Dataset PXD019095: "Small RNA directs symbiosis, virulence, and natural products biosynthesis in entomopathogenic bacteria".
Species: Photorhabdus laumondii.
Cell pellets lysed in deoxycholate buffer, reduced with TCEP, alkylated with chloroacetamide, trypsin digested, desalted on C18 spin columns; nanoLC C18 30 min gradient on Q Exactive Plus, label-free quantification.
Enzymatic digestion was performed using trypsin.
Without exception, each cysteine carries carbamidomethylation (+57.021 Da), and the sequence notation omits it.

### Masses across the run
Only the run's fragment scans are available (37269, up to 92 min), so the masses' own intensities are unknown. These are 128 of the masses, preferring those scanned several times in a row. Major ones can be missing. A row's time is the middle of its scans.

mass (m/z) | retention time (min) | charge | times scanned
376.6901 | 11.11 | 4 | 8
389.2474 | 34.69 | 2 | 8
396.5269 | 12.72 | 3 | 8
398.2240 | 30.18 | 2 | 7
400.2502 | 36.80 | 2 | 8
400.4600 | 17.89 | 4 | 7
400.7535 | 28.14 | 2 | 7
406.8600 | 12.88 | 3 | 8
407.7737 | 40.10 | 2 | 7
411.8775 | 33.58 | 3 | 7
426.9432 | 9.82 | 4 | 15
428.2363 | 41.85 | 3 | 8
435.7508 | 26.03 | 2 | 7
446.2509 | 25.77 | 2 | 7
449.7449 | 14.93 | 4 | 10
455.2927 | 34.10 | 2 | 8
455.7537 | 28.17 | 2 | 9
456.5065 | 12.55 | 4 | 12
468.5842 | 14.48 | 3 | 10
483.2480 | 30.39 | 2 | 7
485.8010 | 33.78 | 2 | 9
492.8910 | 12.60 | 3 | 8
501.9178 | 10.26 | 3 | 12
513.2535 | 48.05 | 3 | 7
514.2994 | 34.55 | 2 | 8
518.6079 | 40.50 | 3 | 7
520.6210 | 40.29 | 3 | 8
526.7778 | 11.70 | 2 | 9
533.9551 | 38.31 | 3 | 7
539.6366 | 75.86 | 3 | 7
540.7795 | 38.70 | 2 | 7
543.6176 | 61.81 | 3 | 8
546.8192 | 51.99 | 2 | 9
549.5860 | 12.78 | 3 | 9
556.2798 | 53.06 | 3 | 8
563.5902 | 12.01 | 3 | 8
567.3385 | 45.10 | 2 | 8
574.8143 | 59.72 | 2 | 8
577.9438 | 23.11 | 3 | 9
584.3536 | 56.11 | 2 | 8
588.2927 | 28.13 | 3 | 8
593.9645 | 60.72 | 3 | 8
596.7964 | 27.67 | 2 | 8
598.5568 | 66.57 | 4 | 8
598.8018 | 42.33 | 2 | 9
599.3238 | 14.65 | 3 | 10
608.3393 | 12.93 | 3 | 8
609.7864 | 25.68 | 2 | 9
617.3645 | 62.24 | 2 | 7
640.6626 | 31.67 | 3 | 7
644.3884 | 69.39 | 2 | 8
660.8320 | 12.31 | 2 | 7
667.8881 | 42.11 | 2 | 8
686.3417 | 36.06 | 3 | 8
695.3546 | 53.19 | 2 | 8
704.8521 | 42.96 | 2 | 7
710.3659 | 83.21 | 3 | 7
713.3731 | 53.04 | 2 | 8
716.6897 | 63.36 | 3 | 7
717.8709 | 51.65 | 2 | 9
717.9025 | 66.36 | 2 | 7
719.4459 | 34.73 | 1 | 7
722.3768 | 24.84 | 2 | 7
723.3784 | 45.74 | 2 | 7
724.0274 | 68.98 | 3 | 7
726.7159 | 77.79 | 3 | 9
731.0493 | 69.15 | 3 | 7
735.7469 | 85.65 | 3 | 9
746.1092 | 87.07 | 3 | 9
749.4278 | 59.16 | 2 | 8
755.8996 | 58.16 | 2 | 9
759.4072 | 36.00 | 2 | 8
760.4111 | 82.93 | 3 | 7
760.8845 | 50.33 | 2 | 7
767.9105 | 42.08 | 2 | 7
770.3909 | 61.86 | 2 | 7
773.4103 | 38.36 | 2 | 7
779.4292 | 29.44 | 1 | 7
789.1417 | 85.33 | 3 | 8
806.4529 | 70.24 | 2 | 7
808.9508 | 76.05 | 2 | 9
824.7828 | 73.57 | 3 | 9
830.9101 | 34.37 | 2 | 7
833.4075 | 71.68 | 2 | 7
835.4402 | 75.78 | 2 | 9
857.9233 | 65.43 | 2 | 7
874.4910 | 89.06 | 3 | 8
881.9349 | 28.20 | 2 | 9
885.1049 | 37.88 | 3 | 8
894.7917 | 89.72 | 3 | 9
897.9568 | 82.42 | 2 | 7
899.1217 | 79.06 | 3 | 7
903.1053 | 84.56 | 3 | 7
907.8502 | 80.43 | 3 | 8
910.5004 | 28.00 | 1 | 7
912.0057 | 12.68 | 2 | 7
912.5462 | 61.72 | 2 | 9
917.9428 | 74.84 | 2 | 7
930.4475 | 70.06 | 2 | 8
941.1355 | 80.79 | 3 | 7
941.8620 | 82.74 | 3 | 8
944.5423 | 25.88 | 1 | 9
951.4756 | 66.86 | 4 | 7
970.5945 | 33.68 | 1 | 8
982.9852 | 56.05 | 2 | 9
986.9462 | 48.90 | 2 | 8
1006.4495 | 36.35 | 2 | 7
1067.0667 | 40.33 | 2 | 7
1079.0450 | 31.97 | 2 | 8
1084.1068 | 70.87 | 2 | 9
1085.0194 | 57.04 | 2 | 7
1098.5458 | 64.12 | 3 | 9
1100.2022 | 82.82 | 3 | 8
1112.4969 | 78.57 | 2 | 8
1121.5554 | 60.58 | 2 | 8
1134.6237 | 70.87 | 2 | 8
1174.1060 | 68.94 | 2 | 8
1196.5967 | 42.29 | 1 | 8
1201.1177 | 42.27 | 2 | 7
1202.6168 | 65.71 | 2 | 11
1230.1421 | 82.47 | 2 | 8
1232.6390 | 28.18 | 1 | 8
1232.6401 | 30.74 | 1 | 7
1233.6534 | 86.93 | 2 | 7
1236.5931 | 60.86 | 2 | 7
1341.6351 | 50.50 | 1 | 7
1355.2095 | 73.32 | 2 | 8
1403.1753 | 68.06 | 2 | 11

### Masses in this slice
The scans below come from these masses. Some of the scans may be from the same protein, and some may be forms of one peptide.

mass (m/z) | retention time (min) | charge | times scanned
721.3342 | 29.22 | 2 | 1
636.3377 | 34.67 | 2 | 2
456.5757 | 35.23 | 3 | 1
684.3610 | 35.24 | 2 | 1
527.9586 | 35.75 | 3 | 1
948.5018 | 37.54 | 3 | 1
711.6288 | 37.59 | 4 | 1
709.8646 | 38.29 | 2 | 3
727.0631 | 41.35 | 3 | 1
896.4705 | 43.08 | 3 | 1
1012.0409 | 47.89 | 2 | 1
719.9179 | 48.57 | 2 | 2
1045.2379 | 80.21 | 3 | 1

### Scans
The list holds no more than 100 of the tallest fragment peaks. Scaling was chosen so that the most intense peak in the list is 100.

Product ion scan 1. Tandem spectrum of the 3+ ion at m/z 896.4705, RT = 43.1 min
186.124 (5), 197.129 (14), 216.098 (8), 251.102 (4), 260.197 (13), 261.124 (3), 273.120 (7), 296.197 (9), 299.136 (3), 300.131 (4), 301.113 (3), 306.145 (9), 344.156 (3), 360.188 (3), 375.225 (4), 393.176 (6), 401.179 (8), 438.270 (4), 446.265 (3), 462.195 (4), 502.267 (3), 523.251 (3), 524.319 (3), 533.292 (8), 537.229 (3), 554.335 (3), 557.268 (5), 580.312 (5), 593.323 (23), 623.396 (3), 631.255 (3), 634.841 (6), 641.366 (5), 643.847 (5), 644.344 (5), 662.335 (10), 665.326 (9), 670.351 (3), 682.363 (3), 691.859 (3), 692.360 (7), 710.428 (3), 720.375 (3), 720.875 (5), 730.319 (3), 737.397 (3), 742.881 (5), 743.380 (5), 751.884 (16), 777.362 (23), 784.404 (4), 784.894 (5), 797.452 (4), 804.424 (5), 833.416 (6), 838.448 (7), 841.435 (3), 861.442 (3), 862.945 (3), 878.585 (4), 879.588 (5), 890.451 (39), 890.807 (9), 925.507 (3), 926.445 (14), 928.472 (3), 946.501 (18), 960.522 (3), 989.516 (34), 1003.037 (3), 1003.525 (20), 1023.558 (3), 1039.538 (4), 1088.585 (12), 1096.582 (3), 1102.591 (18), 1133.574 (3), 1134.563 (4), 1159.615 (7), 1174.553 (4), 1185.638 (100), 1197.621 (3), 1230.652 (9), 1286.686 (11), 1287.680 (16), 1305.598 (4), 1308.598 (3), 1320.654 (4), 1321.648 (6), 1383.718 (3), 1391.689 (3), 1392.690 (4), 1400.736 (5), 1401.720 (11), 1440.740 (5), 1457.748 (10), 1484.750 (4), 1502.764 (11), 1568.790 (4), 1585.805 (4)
Rank 1: AAYSSGKPAIGVGAGNTPVVIDESADIK
Confidence: 99%
From: Aldehyde-alcohol dehydrogenase (adhE, A0A6L9JRQ6)
Assigned peaks:
260.20  y(2)
375.23  y(3)
446.27  y(4)
533.29  y(5)
662.34  y(6)
777.36  y(7)
890.45  y(8)
989.52  y(9)
1088.59  y(10)
1185.64  y(11)
593.32  y(11)^2+
1286.69  y(12)
643.85  y(12)^2+
1400.74  y(13)
1457.75  y(14)
1585.81  y(16)
306.15  b(3)
393.18  b(4)
537.23  b(6)
665.33  b(7)
833.42  b(9)
946.50  b(10)
1003.53  b(11)
502.27  b(11)^2+
1102.59  b(12)
1159.62  b(13)
580.31  b(13)^2+
1230.65  b(14)
1287.68  b(15)
644.34  b(15)^2+
1401.72  b(16)
1502.76  b(17)
751.88  b(17)^2+
634.84  y(12)-H2O^2+
691.86  y(13)-H2O^2+
1440.74  y(14)-NH3
720.38  y(14)-H2O^2+
720.88  y(14)-NH3^2+
1568.79  y(16)-NH3
784.40  y(16)-H2O^2+
784.89  y(16)-NH3^2+
862.95  y(18)-NH3^2+
1003.04  y(21)-H2O^2+
462.20  b(5)-H2O
1383.72  b(16)-H2O
692.36  b(16)-H2O^2+
1484.75  b(17)-H2O
742.88  b(17)-H2O^2+
743.38  b(17)-NH3^2+
841.44  b(19)-NH3^2+
186.12  internal-GK
197.13  internal-PV
216.10  internal-NT
251.10  internal-YS
273.12  internal-GNT
296.20  internal-PVV
300.13  internal-GAGN
344.16  internal-AGNT
360.19  internal-SSGK
438.27  internal-PAIGV

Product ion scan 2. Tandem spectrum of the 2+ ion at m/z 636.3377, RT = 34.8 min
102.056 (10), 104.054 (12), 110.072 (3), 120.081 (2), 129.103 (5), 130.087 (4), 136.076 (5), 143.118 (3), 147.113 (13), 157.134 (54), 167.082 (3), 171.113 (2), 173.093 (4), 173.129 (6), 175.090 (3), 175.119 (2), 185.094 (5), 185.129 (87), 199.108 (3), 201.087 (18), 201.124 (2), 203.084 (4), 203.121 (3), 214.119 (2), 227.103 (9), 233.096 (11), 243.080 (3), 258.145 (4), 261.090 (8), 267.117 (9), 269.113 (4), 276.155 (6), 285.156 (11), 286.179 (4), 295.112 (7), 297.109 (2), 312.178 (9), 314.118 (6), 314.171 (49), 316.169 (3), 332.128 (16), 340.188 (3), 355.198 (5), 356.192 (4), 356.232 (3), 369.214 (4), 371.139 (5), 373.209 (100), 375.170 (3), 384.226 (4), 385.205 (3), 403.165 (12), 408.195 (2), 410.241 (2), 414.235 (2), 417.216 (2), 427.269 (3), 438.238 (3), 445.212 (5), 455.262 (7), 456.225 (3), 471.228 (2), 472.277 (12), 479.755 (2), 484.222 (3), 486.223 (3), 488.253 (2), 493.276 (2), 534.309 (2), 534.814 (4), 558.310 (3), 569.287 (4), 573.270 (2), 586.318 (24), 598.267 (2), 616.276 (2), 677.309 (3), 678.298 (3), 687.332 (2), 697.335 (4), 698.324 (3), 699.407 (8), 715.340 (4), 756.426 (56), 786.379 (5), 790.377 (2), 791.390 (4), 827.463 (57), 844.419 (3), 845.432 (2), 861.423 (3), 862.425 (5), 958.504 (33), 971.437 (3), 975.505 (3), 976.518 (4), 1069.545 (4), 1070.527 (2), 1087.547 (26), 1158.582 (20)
Rank 1: IAEMAGINVPEK
Confidence: 99%
From: Aldehyde-alcohol dehydrogenase (adhE, A0A6L9JRQ6)
Assigned peaks:
147.11  y(1)
276.16  y(2)
373.21  y(3)
472.28  y(4)
586.32  y(5)
699.41  y(6)
756.43  y(7)
827.46  y(8)
414.24  y(8)^2+
958.50  y(9)
479.76  y(9)^2+
1087.55  y(10)
1158.58  y(11)
185.13  b(2)
314.17  b(3)
445.21  b(4)
573.27  b(6)
129.10  y(1)-H2O
130.09  y(1)-NH3
258.15  y(2)-H2O
355.20  y(3)-H2O
1069.55  y(10)-H2O
1070.53  y(10)-NH3
157.13  a(2)
286.18  a(3)
417.22  a(4)
143.12  internal-GI-CO
171.11  internal-GI
173.09  internal-AE-CO
175.09  internal-MA-CO
199.11  internal-PE-CO
201.09  internal-AE
203.08  internal-MA
214.12  internal-NV
227.10  internal-PE
233.10  internal-EM-CO
243.08  internal-EM-H2O
261.09  internal-EM
285.16  internal-GIN
314.12  internal-AEM-H2O
332.13  internal-AEM
356.19  internal-AGIN
384.23  internal-GINV
403.17  internal-AEMA
102.06  imm. E
104.05  imm. M

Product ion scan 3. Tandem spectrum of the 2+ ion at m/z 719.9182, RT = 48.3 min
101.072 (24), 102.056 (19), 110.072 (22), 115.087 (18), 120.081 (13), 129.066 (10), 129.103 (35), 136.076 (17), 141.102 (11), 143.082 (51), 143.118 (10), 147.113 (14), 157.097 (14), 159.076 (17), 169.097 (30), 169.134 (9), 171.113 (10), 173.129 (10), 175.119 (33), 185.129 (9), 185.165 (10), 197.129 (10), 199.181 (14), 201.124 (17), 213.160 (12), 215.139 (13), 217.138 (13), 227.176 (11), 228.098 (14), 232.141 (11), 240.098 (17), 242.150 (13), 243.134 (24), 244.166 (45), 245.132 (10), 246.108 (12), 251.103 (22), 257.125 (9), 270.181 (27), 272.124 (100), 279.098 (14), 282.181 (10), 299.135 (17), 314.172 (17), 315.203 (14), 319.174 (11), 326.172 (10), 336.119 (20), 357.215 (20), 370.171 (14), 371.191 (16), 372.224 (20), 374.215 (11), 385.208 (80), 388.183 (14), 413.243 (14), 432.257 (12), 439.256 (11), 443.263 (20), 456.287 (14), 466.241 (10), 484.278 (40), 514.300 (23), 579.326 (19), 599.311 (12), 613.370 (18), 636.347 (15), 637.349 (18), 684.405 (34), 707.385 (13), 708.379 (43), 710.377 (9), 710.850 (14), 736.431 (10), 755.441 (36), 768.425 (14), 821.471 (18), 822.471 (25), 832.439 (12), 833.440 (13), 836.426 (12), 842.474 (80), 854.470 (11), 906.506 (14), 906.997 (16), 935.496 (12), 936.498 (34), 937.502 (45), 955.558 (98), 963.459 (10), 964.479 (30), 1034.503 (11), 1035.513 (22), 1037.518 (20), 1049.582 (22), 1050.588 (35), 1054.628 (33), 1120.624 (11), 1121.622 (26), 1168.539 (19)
Rank 1: AAELVLSAAVAAGAPK
Confidence: 99%
From: Aldehyde-alcohol dehydrogenase (adhE, A0A6L9JRQ6)
Assigned peaks:
147.11  y(1)
244.17  y(2)
315.20  y(3)
372.22  y(4)
443.26  y(5)
514.30  y(6)
613.37  y(7)
842.47  y(10)
955.56  y(11)
1054.63  y(12)
143.08  b(2)
272.12  b(3)
385.21  b(4)
484.28  b(5)
129.10  y(1)-H2O
115.09  a(2)
357.22  a(4)
456.29  a(5)
242.15  internal-AAV
314.17  internal-AEL
413.24  internal-AELV
102.06  imm. E

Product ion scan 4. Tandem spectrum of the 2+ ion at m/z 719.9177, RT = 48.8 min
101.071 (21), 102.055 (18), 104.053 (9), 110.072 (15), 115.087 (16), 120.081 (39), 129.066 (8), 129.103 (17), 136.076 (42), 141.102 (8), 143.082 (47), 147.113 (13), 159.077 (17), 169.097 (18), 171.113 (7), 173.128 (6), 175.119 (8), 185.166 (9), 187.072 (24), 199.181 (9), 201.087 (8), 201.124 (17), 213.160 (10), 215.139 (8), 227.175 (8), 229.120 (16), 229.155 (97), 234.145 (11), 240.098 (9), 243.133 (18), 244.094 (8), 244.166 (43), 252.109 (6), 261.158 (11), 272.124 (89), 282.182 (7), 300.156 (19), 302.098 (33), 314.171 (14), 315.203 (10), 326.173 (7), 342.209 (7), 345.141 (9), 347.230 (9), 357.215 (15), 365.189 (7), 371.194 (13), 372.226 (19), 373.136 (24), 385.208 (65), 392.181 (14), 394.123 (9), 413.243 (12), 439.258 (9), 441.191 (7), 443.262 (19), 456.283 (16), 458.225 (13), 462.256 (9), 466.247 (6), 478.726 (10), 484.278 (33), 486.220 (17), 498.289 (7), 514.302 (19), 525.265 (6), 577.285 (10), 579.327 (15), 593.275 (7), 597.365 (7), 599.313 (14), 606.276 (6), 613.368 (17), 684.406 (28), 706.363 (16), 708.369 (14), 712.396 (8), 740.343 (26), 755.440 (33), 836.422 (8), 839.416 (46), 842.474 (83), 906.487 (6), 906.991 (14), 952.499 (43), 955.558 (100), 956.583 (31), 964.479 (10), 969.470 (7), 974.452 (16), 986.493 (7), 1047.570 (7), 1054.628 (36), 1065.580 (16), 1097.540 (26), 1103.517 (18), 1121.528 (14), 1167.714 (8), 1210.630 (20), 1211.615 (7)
The same precursor as scan 3. Recurring here: scan 3's y(3), y(4), y(5), y(6), y(7), y(10), y(11) and y(12).
Rank 1: AAELVLSAAVAAGAPK
Confidence: 99%
From: Aldehyde-alcohol dehydrogenase (adhE, A0A6L9JRQ6)
Assigned peaks:
147.11  y(1)
244.17  y(2)
315.20  y(3)
372.23  y(4)
443.26  y(5)
514.30  y(6)
613.37  y(7)
842.47  y(10)
955.56  y(11)
1054.63  y(12)
1167.71  y(13)
143.08  b(2)
272.12  b(3)
385.21  b(4)
484.28  b(5)
597.37  b(6)
129.10  y(1)-H2O
115.09  a(2)
357.22  a(4)
456.28  a(5)
314.17  internal-AEL
342.21  internal-ELV
413.24  internal-AELV
102.06  imm. E
Probably co-isolated: GEDALIVYDDLSK (2+), giving b(2) 187.07, y(2) 234.15, b(3) 302.10, y(3) 347.23, b(4) 373.14, y(4) 462.26, b(5) 486.22, y(5) 577.29, b(6) 599.31, y(6) 740.34, y(7) 839.42, y(8) 952.50, y(9) 1065.58

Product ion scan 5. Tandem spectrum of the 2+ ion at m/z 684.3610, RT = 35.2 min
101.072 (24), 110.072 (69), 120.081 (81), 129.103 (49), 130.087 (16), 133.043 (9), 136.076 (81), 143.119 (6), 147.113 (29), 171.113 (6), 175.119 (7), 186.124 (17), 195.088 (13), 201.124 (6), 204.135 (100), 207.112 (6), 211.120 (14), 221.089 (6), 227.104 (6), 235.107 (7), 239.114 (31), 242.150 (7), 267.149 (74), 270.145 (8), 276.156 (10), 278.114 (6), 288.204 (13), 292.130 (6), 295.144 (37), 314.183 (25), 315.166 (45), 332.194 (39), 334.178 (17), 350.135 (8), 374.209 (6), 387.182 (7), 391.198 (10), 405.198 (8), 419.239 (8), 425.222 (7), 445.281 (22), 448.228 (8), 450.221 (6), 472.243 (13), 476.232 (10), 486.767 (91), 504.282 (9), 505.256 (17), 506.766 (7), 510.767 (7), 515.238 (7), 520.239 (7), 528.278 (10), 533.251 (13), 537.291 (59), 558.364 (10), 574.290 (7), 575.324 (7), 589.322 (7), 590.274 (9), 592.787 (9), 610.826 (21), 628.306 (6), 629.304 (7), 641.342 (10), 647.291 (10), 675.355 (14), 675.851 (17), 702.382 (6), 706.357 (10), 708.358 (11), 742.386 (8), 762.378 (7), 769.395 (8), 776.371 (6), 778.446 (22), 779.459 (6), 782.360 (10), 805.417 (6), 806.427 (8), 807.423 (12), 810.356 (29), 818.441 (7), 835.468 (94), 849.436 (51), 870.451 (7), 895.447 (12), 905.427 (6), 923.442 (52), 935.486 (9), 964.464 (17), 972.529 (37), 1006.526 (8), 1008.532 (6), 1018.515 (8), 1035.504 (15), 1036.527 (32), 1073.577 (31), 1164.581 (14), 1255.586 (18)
Rank 1: FFTHGGYLLQGK
Confidence: 99%
From: Aldehyde-alcohol dehydrogenase (adhE, A0A6L9JRQ6)
Assigned peaks:
147.11  y(1)
204.14  y(2)
332.19  y(3)
445.28  y(4)
558.36  y(5)
778.45  y(7)
835.47  y(8)
972.53  y(9)
486.77  y(9)^2+
1073.58  y(10)
537.29  y(10)^2+
610.83  y(11)^2+
295.14  b(2)
533.25  b(4)
590.27  b(5)
647.29  b(6)
810.36  b(7)
923.44  b(8)
1036.53  b(9)
1164.58  b(10)
129.10  y(1)-H2O
130.09  y(1)-NH3
186.12  y(2)-H2O
314.18  y(3)-H2O
315.17  y(3)-NH3
818.44  y(8)-NH3
515.24  b(4)-H2O
905.43  b(8)-H2O
1018.52  b(9)-H2O
267.15  a(2)
505.26  a(4)
782.36  a(7)
895.45  a(8)
1008.53  a(9)
675.36  parent-H2O^2+
675.85  parent-NH3^2+
195.09  internal-HG
211.12  internal-TH-CO
221.09  internal-GY
239.11  internal-TH
242.15  internal-LQ
278.11  internal-GGY
334.18  internal-GYL
391.20  internal-GGYL
101.07  imm. Q
110.07  imm. H
120.08  imm. F
136.08  imm. Y
779.46  y(7) isotope

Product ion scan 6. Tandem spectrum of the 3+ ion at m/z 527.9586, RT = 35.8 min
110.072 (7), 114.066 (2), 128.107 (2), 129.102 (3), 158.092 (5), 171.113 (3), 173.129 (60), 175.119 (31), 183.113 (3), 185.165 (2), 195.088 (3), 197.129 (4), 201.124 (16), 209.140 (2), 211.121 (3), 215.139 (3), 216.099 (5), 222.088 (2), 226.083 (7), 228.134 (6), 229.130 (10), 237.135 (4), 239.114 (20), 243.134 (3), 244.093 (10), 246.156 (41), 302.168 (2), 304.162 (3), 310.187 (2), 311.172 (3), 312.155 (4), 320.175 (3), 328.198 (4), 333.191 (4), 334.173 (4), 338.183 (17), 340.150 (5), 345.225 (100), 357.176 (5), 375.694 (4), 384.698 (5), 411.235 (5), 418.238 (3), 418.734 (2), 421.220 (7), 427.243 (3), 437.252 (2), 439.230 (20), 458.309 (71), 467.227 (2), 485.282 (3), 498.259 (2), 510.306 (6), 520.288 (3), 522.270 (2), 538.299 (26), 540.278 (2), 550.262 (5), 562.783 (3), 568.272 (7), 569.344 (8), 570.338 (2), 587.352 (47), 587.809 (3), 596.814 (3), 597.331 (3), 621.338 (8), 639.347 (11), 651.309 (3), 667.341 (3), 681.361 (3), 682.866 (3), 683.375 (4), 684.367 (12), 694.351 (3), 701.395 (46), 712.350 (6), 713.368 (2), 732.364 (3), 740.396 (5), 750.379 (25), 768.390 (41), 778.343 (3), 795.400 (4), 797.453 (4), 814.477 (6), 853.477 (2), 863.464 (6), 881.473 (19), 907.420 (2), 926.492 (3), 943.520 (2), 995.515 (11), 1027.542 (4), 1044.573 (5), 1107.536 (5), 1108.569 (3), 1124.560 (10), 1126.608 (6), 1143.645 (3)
Rank 1: TVTHVTELNELVAR
Confidence: 99%
From: Aldehyde-alcohol dehydrogenase (adhE, A0A6L9JRQ6)
Assigned peaks:
175.12  y(1)
246.16  y(2)
345.23  y(3)
458.31  y(4)
587.35  y(5)
701.40  y(6)
814.48  y(7)
943.52  y(8)
1044.57  y(9)
1143.65  y(10)
201.12  b(2)
302.17  b(3)
439.23  b(4)
538.30  b(5)
639.35  b(6)
320.18  b(6)^2+
768.39  b(7)
384.70  b(7)^2+
881.47  b(8)
995.52  b(9)
498.26  b(9)^2+
1124.56  b(10)
562.78  b(10)^2+
158.09  y(1)-NH3
229.13  y(2)-NH3
328.20  y(3)-NH3
569.34  y(5)-H2O
684.37  y(6)-NH3
797.45  y(7)-NH3
926.49  y(8)-NH3
1027.54  y(9)-NH3
1126.61  y(10)-NH3
682.87  y(12)-NH3^2+
183.11  b(2)-H2O
421.22  b(4)-H2O
520.29  b(5)-H2O
621.34  b(6)-H2O
311.17  b(6)-H2O^2+
750.38  b(7)-H2O
375.69  b(7)-H2O^2+
863.46  b(8)-H2O
1107.54  b(10)-NH3
173.13  a(2)
411.24  a(4)
510.31  a(5)
740.40  a(7)
853.48  a(8)
171.11  internal-VA
209.14  internal-HV-CO
211.12  internal-TH-CO
215.14  internal-EL-CO
216.10  internal-NE-CO
226.08  internal-NE-H2O
228.13  internal-LN
237.14  internal-HV
239.11  internal-TH
243.13  internal-EL
244.09  internal-NE
338.18  internal-VTH
357.18  internal-ELN
437.25  internal-VTHV
467.23  internal-HVTE
110.07  imm. H
570.34  y(5)-H2O isotope
683.38  y(12)-NH3^2+ isotope

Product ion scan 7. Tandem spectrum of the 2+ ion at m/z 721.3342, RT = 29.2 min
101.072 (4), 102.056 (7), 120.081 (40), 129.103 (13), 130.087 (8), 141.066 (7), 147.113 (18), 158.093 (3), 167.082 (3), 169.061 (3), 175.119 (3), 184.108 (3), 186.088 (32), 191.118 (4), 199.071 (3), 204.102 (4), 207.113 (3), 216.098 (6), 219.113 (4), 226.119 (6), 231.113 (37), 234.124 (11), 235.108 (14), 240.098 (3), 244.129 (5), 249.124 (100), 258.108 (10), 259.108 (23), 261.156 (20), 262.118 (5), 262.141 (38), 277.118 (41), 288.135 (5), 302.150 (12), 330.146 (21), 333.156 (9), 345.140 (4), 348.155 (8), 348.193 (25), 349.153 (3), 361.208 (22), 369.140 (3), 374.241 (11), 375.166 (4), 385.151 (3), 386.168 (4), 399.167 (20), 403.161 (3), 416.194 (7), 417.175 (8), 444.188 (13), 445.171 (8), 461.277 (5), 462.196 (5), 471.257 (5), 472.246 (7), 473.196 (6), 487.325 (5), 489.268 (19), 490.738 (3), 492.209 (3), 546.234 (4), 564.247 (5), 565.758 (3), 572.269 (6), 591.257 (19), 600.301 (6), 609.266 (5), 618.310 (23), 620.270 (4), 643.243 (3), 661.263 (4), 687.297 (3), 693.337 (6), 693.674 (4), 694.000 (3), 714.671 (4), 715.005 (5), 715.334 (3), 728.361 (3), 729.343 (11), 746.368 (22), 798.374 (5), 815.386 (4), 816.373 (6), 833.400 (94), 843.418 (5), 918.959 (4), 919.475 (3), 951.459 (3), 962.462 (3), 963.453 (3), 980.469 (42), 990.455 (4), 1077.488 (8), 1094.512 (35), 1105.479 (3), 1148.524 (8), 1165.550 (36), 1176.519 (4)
Rank 1: EFANFSQEQVDK
Confidence: 99%
From: Aldehyde-alcohol dehydrogenase (adhE, A0A6L9JRQ6)
Assigned peaks:
147.11  y(1)
262.14  y(2)
361.21  y(3)
489.27  y(4)
618.31  y(5)
746.37  y(6)
833.40  y(7)
980.47  y(8)
490.74  y(8)^2+
1094.51  y(9)
1165.55  y(10)
277.12  b(2)
348.16  b(3)
462.20  b(4)
609.27  b(5)
129.10  y(1)-H2O
130.09  y(1)-NH3
244.13  y(2)-H2O
471.26  y(4)-H2O
600.30  y(5)-H2O
728.36  y(6)-H2O
729.34  y(6)-NH3
815.39  y(7)-H2O
816.37  y(7)-NH3
962.46  y(8)-H2O
1077.49  y(9)-NH3
1148.52  y(10)-NH3
259.11  b(2)-H2O
330.15  b(3)-H2O
444.19  b(4)-H2O
445.17  b(4)-NH3
591.26  b(5)-H2O
102.06  a(1)
249.12  a(2)
158.09  internal-AN-CO
186.09  internal-AN
191.12  internal-FA-CO
207.11  internal-FS-CO
216.10  internal-SQ
219.11  internal-FA
234.12  internal-NF-CO
235.11  internal-FS
240.10  internal-QE-H2O
258.11  internal-QE
262.12  internal-NF
333.16  internal-FAN
345.14  internal-SQE
349.15  internal-NFS
386.17  internal-QEQ
473.20  internal-SQEQ
492.21  internal-FSQE
101.07  imm. Q
120.08  imm. F
963.45  y(8)-H2O isotope

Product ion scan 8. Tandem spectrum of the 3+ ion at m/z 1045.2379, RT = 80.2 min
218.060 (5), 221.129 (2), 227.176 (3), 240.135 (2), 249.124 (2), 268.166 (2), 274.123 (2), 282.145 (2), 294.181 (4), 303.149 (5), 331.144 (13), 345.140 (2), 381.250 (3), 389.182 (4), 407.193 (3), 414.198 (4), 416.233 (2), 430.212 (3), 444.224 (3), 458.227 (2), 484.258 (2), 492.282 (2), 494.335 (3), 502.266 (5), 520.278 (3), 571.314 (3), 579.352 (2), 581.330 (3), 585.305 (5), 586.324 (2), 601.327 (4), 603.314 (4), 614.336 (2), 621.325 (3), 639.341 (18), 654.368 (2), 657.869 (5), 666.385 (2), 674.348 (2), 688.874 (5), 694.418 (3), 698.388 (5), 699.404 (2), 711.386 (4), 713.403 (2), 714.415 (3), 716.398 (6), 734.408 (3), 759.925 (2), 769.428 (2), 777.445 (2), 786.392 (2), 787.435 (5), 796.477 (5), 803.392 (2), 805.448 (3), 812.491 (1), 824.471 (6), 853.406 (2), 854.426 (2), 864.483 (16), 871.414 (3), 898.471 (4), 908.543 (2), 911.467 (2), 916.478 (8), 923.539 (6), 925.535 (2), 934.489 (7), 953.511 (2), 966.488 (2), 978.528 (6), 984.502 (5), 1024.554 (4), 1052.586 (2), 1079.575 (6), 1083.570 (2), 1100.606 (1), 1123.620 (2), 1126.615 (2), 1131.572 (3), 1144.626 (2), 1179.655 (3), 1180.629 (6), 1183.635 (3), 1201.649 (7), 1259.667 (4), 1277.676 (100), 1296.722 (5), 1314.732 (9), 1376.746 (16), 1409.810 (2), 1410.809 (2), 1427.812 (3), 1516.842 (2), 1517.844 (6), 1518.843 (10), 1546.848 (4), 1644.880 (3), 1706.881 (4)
Rank 1: TFGTITIAEPIGLICGIVPTTNPTSTAIFK
Confidence: 99%
From: Aldehyde-alcohol dehydrogenase (adhE, A0A6L9JRQ6)
Assigned peaks:
294.18  y(2)
579.35  y(5)
666.39  y(6)
864.48  y(8)
978.53  y(9)
1079.58  y(10)
1180.63  y(11)
1277.68  y(12)
639.34  y(12)^2+
1376.75  y(13)
688.87  y(13)^2+
1546.85  y(15)
1706.88  y(16)
1100.61  y(21)^2+
249.12  b(2)
407.19  b(4)
520.28  b(5)
621.33  b(6)
734.41  b(7)
805.45  b(8)
934.49  b(9)
1144.63  b(11)
1201.65  b(12)
1314.73  b(13)
1427.81  b(14)
1644.88  b(16)
1259.67  y(12)-H2O
389.18  b(4)-H2O
502.27  b(5)-H2O
603.31  b(6)-H2O
716.40  b(7)-H2O
787.44  b(8)-H2O
916.48  b(9)-H2O
1126.62  b(11)-H2O
1183.64  b(12)-H2O
1296.72  b(13)-H2O
1409.81  b(14)-H2O
221.13  a(2)
492.28  a(5)
777.45  a(8)
218.06  internal-CG
227.18  internal-LI
268.17  internal-PIG
274.12  internal-IC
331.14  internal-ICG
381.25  internal-PIGL
414.20  internal-PTTN
430.21  internal-CGIV
444.22  internal-GLIC
458.23  internal-PTSTA
494.34  internal-PIGLI
571.31  internal-PTSTAI
654.37  internal-PIGLIC
1410.81  b(14)-H2O isotope

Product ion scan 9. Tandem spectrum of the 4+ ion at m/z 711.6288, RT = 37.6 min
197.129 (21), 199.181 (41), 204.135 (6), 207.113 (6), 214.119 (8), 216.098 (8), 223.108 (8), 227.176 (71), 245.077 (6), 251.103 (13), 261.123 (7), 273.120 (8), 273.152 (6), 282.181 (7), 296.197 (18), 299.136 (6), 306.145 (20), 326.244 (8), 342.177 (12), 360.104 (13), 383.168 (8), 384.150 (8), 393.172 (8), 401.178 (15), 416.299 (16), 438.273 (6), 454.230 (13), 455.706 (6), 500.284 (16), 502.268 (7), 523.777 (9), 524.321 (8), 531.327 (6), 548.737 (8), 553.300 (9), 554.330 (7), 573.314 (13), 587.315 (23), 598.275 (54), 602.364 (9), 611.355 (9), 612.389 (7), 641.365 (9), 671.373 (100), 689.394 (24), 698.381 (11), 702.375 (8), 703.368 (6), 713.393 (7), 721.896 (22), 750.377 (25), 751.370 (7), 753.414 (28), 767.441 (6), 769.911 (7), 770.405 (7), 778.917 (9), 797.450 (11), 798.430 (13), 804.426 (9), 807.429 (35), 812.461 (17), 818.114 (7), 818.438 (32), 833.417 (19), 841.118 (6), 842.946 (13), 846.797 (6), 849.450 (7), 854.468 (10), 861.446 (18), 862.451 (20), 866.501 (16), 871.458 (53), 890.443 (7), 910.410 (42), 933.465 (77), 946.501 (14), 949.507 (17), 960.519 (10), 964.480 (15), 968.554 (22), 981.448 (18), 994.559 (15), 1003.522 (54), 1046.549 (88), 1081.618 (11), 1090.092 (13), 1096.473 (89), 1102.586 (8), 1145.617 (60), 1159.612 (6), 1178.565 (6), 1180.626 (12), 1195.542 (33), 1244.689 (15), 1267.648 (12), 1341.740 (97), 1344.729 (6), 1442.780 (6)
Against scan 1, this peptide measures about 156.10 Da heavier. Recurring here: scan 1's b(3), b(9), b(10), b(11), b(11)^2+, b(12) and b(13). Shifted by that mass: scan 1's y(2) to 416.30 (y(3) here), y(3) to 531.33 (y(4) here), y(4) to 602.36 (y(5) here), y(5) to 689.39 (y(6) here), y(6) to 818.44 (y(7) here).
Rank 1: AAYSSGKPAIGVGAGNTPVVIDESADIKR
Confidence: 99%
From: Aldehyde-alcohol dehydrogenase (adhE, A0A6L9JRQ6)
Assigned peaks:
416.30  y(3)
531.33  y(4)
602.36  y(5)
689.39  y(6)
818.44  y(7)
933.47  y(8)
1046.55  y(9)
523.78  y(9)^2+
1145.62  y(10)
573.31  y(10)^2+
1244.69  y(11)
1341.74  y(12)
671.37  y(12)^2+
1442.78  y(13)
721.90  y(13)^2+
778.92  y(14)^2+
807.43  y(15)^2+
842.95  y(16)^2+
871.46  y(17)^2+
949.51  y(19)^2+
1090.09  y(22)^2+
846.80  y(26)^3+
306.15  b(3)
833.42  b(9)
946.50  b(10)
1003.52  b(11)
502.27  b(11)^2+
1102.59  b(12)
1159.61  b(13)
769.91  y(14)-H2O^2+
770.41  y(14)-NH3^2+
798.43  y(15)-H2O^2+
862.45  y(17)-H2O^2+
197.13  internal-PV
214.12  internal-GVG
216.10  internal-NT
223.11  internal-YS-CO
245.08  internal-DE
251.10  internal-YS
273.12  internal-GNT
273.15  internal-SGK
282.18  internal-PAI
296.20  internal-PVV
438.27  internal-PAIGV
Probably co-isolated: GVSGEQISIVSYGK (2+), giving y(2) 204.14, y(4) 454.23, y(5) 553.30, y(7) 753.41, y(8) 866.50, y(9) 994.56, y(11) 1180.63, y(12) 1267.65

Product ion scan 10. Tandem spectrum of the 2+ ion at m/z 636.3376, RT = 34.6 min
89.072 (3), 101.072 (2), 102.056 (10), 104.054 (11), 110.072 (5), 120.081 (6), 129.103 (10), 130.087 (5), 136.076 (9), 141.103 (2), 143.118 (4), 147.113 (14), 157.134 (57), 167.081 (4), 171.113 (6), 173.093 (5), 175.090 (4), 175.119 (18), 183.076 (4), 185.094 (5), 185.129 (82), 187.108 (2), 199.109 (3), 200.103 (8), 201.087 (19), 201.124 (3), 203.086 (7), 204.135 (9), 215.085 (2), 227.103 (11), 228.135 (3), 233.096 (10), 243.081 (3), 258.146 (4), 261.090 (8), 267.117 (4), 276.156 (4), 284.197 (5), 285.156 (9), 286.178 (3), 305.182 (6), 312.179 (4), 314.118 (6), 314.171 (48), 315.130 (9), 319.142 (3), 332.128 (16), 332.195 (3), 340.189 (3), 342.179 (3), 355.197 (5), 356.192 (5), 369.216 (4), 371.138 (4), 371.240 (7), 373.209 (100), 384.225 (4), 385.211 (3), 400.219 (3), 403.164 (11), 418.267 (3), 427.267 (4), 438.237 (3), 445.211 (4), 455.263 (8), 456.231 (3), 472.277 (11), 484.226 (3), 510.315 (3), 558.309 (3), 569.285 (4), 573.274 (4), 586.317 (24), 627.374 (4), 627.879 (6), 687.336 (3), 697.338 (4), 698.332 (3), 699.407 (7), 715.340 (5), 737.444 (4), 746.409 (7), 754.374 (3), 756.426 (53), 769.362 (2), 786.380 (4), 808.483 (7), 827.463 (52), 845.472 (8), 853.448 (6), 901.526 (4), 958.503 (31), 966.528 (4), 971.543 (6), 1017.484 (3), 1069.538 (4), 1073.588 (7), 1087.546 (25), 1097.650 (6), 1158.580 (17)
Same precursor as scan 2 and at about the same time. The peaks in common include that scan's y(4), y(5), y(6), y(7), y(8), y(9), y(10) and y(11).
Rank 1: IAEMAGINVPEK
Confidence: 99%
From: Aldehyde-alcohol dehydrogenase (adhE, A0A6L9JRQ6)
Assigned peaks:
147.11  y(1)
276.16  y(2)
373.21  y(3)
472.28  y(4)
586.32  y(5)
699.41  y(6)
756.43  y(7)
827.46  y(8)
958.50  y(9)
1087.55  y(10)
1158.58  y(11)
185.13  b(2)
314.17  b(3)
445.21  b(4)
573.27  b(6)
129.10  y(1)-H2O
130.09  y(1)-NH3
258.15  y(2)-H2O
355.20  y(3)-H2O
1069.54  y(10)-H2O
157.13  a(2)
286.18  a(3)
143.12  internal-GI-CO
171.11  internal-GI
173.09  internal-AE-CO
175.09  internal-MA-CO
183.08  internal-AE-H2O
199.11  internal-PE-CO
201.09  internal-AE
203.09  internal-MA
227.10  internal-PE
228.14  internal-IN
233.10  internal-EM-CO
243.08  internal-EM-H2O
261.09  internal-EM
285.16  internal-GIN
314.12  internal-AEM-H2O
332.13  internal-AEM
356.19  internal-AGIN
384.23  internal-GINV
403.16  internal-AEMA
102.06  imm. E
104.05  imm. M
Probably co-isolated: AQDIVSLDVQGK (2+), giving b(2) 200.10, y(2) 204.14, b(3) 315.13, y(3) 332.20, y(7) 746.41, y(8) 845.47, y(10) 1073.59

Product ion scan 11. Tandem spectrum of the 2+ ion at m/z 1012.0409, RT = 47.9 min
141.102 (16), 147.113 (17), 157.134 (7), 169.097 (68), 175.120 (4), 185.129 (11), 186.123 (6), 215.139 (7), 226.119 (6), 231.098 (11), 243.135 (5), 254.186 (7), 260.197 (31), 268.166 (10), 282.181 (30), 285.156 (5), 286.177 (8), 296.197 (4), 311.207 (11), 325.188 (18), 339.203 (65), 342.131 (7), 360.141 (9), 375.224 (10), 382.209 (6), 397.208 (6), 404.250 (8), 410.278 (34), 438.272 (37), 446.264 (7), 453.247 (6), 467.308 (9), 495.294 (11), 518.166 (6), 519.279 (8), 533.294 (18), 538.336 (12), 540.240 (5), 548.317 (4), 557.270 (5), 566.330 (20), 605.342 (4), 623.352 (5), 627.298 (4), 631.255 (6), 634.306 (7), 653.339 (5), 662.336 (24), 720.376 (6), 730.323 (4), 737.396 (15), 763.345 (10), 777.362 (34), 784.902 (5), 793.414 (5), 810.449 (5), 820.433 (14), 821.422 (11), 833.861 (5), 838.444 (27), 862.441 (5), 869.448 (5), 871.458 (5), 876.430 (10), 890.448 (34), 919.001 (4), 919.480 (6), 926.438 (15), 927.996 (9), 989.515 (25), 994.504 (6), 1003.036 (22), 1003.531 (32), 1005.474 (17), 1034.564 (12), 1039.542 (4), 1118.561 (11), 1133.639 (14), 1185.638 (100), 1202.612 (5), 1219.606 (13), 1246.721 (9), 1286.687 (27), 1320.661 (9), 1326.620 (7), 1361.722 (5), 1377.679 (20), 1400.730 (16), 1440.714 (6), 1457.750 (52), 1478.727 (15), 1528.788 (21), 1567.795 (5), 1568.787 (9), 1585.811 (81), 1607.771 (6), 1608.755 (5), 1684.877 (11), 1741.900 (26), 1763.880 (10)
Compared with scan 1, the neutral mass is about 664.32 Da lighter. Shared peaks include that scan's y(7), y(8), y(9), y(11), y(12), y(13), y(14) and y(16). Moved by the same mass: that scan's b(9) to 169.10 (b(2) here), b(10) to 282.18 (b(3) here), b(11) to 339.20 (b(4) here), b(12) to 438.27 (b(5) here), b(13) to 495.29 (b(6) here).
Rank 1: PAIGVGAGNTPVVIDESADIK
Confidence: 99%
From: Aldehyde-alcohol dehydrogenase (adhE, A0A6L9JRQ6)
Assigned peaks:
147.11  y(1)
260.20  y(2)
375.22  y(3)
446.26  y(4)
533.29  y(5)
662.34  y(6)
777.36  y(7)
890.45  y(8)
989.52  y(9)
1185.64  y(11)
1286.69  y(12)
1400.73  y(13)
1457.75  y(14)
1528.79  y(15)
1585.81  y(16)
793.41  y(16)^2+
1684.88  y(17)
1741.90  y(18)
871.46  y(18)^2+
928.00  y(19)^2+
169.10  b(2)
282.18  b(3)
339.20  b(4)
438.27  b(5)
495.29  b(6)
566.33  b(7)
623.35  b(8)
737.40  b(9)
838.44  b(10)
1034.56  b(12)
1133.64  b(13)
1246.72  b(14)
1763.88  b(19)
1440.71  y(14)-NH3
1567.80  y(16)-H2O
1568.79  y(16)-NH3
784.90  y(16)-NH3^2+
862.44  y(18)-H2O^2+
919.48  y(19)-NH3^2+
548.32  b(7)-H2O
605.34  b(8)-H2O
720.38  b(9)-NH3
820.43  b(10)-H2O
821.42  b(10)-NH3
141.10  a(2)
254.19  a(3)
311.21  a(4)
410.28  a(5)
538.34  a(7)
810.45  a(10)
1003.04  parent-H2O^2+
1003.53  parent-NH3^2+
157.13  internal-AI-CO
185.13  internal-AI
285.16  internal-GVGA
296.20  internal-PVV

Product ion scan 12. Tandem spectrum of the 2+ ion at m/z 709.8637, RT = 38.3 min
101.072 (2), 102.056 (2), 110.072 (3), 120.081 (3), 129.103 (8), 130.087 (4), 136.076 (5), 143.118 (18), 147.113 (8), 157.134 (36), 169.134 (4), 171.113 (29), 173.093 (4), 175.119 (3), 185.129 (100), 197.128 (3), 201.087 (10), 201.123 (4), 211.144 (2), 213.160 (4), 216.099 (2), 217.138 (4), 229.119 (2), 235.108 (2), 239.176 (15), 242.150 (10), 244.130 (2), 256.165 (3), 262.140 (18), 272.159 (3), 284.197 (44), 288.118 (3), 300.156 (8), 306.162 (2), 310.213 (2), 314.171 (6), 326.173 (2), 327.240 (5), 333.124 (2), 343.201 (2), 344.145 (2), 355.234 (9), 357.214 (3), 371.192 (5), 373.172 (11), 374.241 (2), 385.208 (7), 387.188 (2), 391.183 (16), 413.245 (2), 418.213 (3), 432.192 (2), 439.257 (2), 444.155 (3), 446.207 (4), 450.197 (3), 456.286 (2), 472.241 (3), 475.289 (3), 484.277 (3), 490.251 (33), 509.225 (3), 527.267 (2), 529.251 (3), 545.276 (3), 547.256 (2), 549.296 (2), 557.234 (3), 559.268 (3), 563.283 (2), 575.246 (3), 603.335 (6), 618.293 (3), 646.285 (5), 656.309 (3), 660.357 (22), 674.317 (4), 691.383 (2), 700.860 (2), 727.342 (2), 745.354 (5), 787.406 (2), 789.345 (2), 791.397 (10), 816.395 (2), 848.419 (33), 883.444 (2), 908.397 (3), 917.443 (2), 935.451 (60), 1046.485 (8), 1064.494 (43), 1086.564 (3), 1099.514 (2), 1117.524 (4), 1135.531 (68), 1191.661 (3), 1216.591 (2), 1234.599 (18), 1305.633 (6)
Rank 1: LAVAESGMGIVEDK
Confidence: 99%
From: Aldehyde-alcohol dehydrogenase (adhE, A0A6L9JRQ6)
Assigned peaks:
147.11  y(1)
262.14  y(2)
391.18  y(3)
490.25  y(4)
603.34  y(5)
660.36  y(6)
791.40  y(7)
848.42  y(8)
935.45  y(9)
1064.49  y(10)
1135.53  y(11)
1234.60  y(12)
1305.63  y(13)
185.13  b(2)
284.20  b(3)
355.23  b(4)
484.28  b(5)
816.40  b(9)
129.10  y(1)-H2O
130.09  y(1)-NH3
244.13  y(2)-H2O
373.17  y(3)-H2O
472.24  y(4)-H2O
917.44  y(9)-H2O
1046.49  y(10)-H2O
1117.52  y(11)-H2O
559.27  y(11)-H2O^2+
1216.59  y(12)-H2O
157.13  a(2)
327.24  a(4)
456.29  a(5)
700.86  parent-H2O^2+
143.12  internal-AV-CO
171.11  internal-AV
173.09  internal-AE-CO
201.09  internal-AE
201.12  internal-VE-CO
213.16  internal-IV
229.12  internal-VE
242.15  internal-AVA
288.12  internal-AES
300.16  internal-VAE
333.12  internal-SGMG
344.15  internal-VED
371.19  internal-AVAE
387.19  internal-VAES
102.06  imm. E

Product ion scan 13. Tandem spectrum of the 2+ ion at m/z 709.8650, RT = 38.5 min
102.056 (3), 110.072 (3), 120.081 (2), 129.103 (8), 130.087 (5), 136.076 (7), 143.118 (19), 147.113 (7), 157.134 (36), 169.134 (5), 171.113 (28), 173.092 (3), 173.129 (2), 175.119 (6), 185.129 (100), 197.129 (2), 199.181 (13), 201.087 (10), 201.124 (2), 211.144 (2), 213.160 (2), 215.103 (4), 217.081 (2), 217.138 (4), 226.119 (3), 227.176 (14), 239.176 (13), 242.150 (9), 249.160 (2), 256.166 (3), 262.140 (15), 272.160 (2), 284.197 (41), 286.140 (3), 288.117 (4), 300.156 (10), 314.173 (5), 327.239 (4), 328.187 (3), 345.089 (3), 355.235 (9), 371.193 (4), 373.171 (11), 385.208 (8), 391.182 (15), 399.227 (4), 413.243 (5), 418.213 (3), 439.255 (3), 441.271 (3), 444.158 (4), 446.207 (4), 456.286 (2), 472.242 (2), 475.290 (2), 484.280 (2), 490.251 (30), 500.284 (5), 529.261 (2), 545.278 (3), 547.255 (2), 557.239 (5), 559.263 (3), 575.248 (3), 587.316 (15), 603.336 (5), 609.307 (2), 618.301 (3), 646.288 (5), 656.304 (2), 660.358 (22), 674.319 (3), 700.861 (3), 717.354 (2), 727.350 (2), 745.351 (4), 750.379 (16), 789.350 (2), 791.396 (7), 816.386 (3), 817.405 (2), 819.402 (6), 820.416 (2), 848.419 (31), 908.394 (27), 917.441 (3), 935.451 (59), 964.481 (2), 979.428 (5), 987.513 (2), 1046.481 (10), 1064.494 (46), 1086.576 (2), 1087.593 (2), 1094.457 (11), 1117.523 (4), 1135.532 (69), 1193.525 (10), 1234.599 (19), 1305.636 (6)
Same precursor as scan 12 and at about the same time. Recurring here: scan 12's y(6), y(7), y(8), y(9), y(10), y(11), y(12) and y(13).
Rank 1: LAVAESGMGIVEDK
Confidence: 99%
From: Aldehyde-alcohol dehydrogenase (adhE, A0A6L9JRQ6)
Assigned peaks:
147.11  y(1)
262.14  y(2)
391.18  y(3)
490.25  y(4)
603.34  y(5)
660.36  y(6)
791.40  y(7)
848.42  y(8)
935.45  y(9)
1064.49  y(10)
1135.53  y(11)
1234.60  y(12)
1305.64  y(13)
185.13  b(2)
284.20  b(3)
355.24  b(4)
484.28  b(5)
816.39  b(9)
129.10  y(1)-H2O
130.09  y(1)-NH3
373.17  y(3)-H2O
472.24  y(4)-H2O
917.44  y(9)-H2O
1046.48  y(10)-H2O
1117.52  y(11)-H2O
559.26  y(11)-H2O^2+
157.13  a(2)
327.24  a(4)
456.29  a(5)
700.86  parent-H2O^2+
143.12  internal-AV-CO
171.11  internal-AV
173.09  internal-AE-CO
201.09  internal-AE
213.16  internal-IV
217.08  internal-ES
242.15  internal-AVA
288.12  internal-AES
300.16  internal-VAE
371.19  internal-AVAE
399.23  internal-GIVE
102.06  imm. E

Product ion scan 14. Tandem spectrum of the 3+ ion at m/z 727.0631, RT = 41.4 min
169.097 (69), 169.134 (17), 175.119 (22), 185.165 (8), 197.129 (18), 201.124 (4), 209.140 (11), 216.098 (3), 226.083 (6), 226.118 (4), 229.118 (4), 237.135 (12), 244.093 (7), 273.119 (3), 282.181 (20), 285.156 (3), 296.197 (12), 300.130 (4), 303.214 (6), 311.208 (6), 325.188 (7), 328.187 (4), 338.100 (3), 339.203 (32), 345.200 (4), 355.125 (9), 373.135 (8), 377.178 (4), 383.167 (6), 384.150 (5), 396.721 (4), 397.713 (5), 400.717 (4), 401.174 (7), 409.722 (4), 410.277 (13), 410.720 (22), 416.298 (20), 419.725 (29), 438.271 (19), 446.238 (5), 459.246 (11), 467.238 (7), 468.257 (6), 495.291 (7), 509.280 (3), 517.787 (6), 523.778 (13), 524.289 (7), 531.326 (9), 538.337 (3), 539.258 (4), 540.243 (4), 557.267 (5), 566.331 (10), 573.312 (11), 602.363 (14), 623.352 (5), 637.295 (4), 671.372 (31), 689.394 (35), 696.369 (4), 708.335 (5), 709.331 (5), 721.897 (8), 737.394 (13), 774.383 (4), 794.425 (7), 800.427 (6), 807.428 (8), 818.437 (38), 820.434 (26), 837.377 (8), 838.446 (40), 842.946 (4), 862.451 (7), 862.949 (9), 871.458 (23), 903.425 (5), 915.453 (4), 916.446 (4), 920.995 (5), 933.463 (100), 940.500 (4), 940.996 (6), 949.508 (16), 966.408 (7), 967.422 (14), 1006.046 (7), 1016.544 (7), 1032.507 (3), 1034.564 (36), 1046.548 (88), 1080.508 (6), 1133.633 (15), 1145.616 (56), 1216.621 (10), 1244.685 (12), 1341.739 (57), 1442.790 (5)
Relative to scan 11, the neutral mass is about 156.10 Da heavier. Shared peaks include scan 11's b(5), b(6), b(7), b(8), b(9), b(10), b(12) and b(13). Moved by the same mass: that scan's y(1) to 303.21 (y(2) here), y(2) to 416.30 (y(3) here), y(3) to 531.33 (y(4) here), y(4) to 602.36 (y(5) here), y(5) to 689.39 (y(6) here).
Rank 1: PAIGVGAGNTPVVIDESADIKR
Confidence: 99%
From: Aldehyde-alcohol dehydrogenase (adhE, A0A6L9JRQ6)
Assigned peaks:
175.12  y(1)
303.21  y(2)
416.30  y(3)
531.33  y(4)
602.36  y(5)
689.39  y(6)
345.20  y(6)^2+
818.44  y(7)
409.72  y(7)^2+
933.46  y(8)
467.24  y(8)^2+
1046.55  y(9)
523.78  y(9)^2+
1145.62  y(10)
573.31  y(10)^2+
1244.69  y(11)
1341.74  y(12)
671.37  y(12)^2+
1442.79  y(13)
721.90  y(13)^2+
807.43  y(15)^2+
842.95  y(16)^2+
871.46  y(17)^2+
921.00  y(18)^2+
949.51  y(19)^2+
1006.05  y(20)^2+
169.10  b(2)
282.18  b(3)
339.20  b(4)
438.27  b(5)
495.29  b(6)
566.33  b(7)
623.35  b(8)
737.39  b(9)
838.45  b(10)
1034.56  b(12)
1133.63  b(13)
800.43  y(7)-H2O
400.72  y(7)-H2O^2+
915.45  y(8)-H2O
916.45  y(8)-NH3
862.45  y(17)-H2O^2+
862.95  y(17)-NH3^2+
940.50  y(19)-H2O^2+
941.00  y(19)-NH3^2+
820.43  b(10)-H2O
1016.54  b(12)-H2O
311.21  a(4)
410.28  a(5)
538.34  a(7)
169.13  internal-PV-CO
197.13  internal-PV
201.12  internal-ID-CO
216.10  internal-NT
229.12  internal-ID
273.12  internal-GNT
285.16  internal-GVGA
296.20  internal-PVV
300.13  internal-GAGN
328.19  internal-VID

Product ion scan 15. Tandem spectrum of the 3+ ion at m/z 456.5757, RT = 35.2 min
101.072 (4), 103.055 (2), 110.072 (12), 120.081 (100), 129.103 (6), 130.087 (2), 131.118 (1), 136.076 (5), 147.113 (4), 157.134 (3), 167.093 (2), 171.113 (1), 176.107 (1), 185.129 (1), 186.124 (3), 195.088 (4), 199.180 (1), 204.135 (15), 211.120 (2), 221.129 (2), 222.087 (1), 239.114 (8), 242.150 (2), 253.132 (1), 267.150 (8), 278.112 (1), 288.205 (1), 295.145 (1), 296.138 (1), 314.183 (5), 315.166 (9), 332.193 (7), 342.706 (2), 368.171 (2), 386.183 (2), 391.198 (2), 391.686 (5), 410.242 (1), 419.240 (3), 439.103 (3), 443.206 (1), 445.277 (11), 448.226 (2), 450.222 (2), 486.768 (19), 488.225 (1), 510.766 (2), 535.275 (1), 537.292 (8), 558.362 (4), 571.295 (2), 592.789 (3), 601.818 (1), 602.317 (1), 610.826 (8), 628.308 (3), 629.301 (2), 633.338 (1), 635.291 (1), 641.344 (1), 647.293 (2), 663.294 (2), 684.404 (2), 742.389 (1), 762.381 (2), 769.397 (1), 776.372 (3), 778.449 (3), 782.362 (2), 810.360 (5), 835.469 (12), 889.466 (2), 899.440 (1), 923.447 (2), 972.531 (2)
Same neutral mass as scan 5, in a different charge state and at about the same time. Recurring here: scan 5's y(4), y(5), y(7), y(8), y(9), y(9)^2+, y(10)^2+ and y(11)^2+.
Rank 1: FFTHGGYLLQGK
Confidence: 99%
From: Aldehyde-alcohol dehydrogenase (adhE, A0A6L9JRQ6)
Assigned peaks:
147.11  y(1)
204.14  y(2)
332.19  y(3)
445.28  y(4)
558.36  y(5)
778.45  y(7)
835.47  y(8)
972.53  y(9)
486.77  y(9)^2+
537.29  y(10)^2+
610.83  y(11)^2+
295.15  b(2)
647.29  b(6)
810.36  b(7)
923.45  b(8)
129.10  y(1)-H2O
130.09  y(1)-NH3
186.12  y(2)-H2O
314.18  y(3)-H2O
315.17  y(3)-NH3
601.82  y(11)-H2O^2+
267.15  a(2)
782.36  a(7)
167.09  internal-HG-CO
195.09  internal-HG
211.12  internal-TH-CO
239.11  internal-TH
242.15  internal-LQ
278.11  internal-GGY
296.14  internal-THG
368.17  internal-FTH-H2O
386.18  internal-FTH
391.20  internal-GGYL
443.21  internal-FTHG
101.07  imm. Q
110.07  imm. H
120.08  imm. F
136.08  imm. Y
602.32  y(11)-H2O^2+ isotope

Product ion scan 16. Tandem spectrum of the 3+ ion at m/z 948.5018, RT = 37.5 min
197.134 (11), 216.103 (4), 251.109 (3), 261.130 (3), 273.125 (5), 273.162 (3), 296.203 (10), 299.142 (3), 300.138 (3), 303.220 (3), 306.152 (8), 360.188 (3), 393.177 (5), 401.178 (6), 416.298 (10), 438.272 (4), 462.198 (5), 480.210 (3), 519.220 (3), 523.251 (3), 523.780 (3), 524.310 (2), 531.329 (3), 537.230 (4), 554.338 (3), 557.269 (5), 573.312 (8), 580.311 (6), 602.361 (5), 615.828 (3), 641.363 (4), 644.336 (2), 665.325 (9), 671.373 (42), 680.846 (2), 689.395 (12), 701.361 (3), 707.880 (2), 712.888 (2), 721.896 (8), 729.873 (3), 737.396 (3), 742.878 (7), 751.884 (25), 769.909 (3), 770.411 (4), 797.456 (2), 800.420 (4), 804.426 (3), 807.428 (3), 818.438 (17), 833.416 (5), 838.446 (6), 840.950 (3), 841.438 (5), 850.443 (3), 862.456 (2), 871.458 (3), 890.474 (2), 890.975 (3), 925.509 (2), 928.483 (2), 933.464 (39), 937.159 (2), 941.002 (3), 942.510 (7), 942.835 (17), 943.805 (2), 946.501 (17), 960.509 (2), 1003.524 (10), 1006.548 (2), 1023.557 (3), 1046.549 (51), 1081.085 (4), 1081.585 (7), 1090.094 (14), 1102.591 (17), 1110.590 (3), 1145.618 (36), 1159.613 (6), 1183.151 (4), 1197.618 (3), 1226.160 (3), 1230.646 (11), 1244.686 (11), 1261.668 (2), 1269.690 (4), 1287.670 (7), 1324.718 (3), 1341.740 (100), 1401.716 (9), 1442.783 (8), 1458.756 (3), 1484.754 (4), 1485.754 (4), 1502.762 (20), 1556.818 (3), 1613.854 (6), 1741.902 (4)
Same neutral mass as scan 9, in a different charge state and at about the same time. Shared peaks include scan 9's y(11), y(12), y(12)^2+, y(13), y(13)^2+, y(15)^2+, y(17)^2+ and y(22)^2+.
Rank 1: AAYSSGKPAIGVGAGNTPVVIDESADIKR
Confidence: 99%
From: Aldehyde-alcohol dehydrogenase (adhE, A0A6L9JRQ6)
Assigned peaks:
416.30  y(3)
531.33  y(4)
602.36  y(5)
689.40  y(6)
818.44  y(7)
933.46  y(8)
1046.55  y(9)
523.78  y(9)^2+
1145.62  y(10)
573.31  y(10)^2+
1244.69  y(11)
1341.74  y(12)
671.37  y(12)^2+
1442.78  y(13)
721.90  y(13)^2+
1556.82  y(14)
1613.85  y(15)
807.43  y(15)^2+
1741.90  y(17)
871.46  y(17)^2+
1090.09  y(22)^2+
1226.16  y(25)^2+
1269.69  y(26)^2+
393.18  b(4)
480.21  b(5)
537.23  b(6)
665.33  b(7)
833.42  b(9)
946.50  b(10)
1003.52  b(11)
1102.59  b(12)
1159.61  b(13)
580.31  b(13)^2+
1230.65  b(14)
615.83  b(14)^2+
1287.67  b(15)
644.34  b(15)^2+
1401.72  b(16)
701.36  b(16)^2+
1502.76  b(17)
751.88  b(17)^2+
1324.72  y(12)-NH3
712.89  y(13)-H2O^2+
769.91  y(14)-H2O^2+
770.41  y(14)-NH3^2+
862.46  y(17)-H2O^2+
1081.09  y(22)-H2O^2+
1081.59  y(22)-NH3^2+
462.20  b(5)-H2O
519.22  b(6)-H2O
928.48  b(10)-H2O
1484.75  b(17)-H2O
742.88  b(17)-H2O^2+
841.44  b(19)-NH3^2+
890.47  b(20)-H2O^2+
942.84  parent-NH3^3+
360.19  internal-SSGK
438.27  internal-PAIGV
524.31  internal-PVVID
890.98  b(20)-H2O^2+ isotope
1485.75  b(17)-H2O isotope

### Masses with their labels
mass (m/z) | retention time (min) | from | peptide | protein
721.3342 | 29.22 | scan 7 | EFANFSQEQVDK | adhE
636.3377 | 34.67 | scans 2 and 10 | IAEMAGINVPEK | adhE
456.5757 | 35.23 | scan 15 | FFTHGGYLLQGK | adhE
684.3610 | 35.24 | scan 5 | FFTHGGYLLQGK | adhE
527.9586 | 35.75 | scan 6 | TVTHVTELNELVAR | adhE
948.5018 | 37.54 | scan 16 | AAYSSGKPAIGVGAGNTPVVIDESADIKR | adhE
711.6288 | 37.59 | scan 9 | AAYSSGKPAIGVGAGNTPVVIDESADIKR | adhE
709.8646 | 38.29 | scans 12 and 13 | LAVAESGMGIVEDK | adhE
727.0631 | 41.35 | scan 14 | PAIGVGAGNTPVVIDESADIKR | adhE
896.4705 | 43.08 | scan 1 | AAYSSGKPAIGVGAGNTPVVIDESADIK | adhE
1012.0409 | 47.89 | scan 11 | PAIGVGAGNTPVVIDESADIK | adhE
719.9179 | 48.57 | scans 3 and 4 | AAELVLSAAVAAGAPK | adhE
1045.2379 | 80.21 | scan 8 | TFGTITIAEPIGLICGIVPTTNPTSTAIFK | adhE

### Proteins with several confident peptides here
- Scans 1, 2, 3, 4, 5, 6, 7, 8, 9, 10, 11, 12, 13, 14, 15 and 16: 11 peptides of Aldehyde-alcohol dehydrogenase (adhE, A0A6L9JRQ6). These scans cover residues 2-15, 22-33, 52-65, 94-123, 149-164, 201-229, 266-277 and 304-315 of its 877 residues.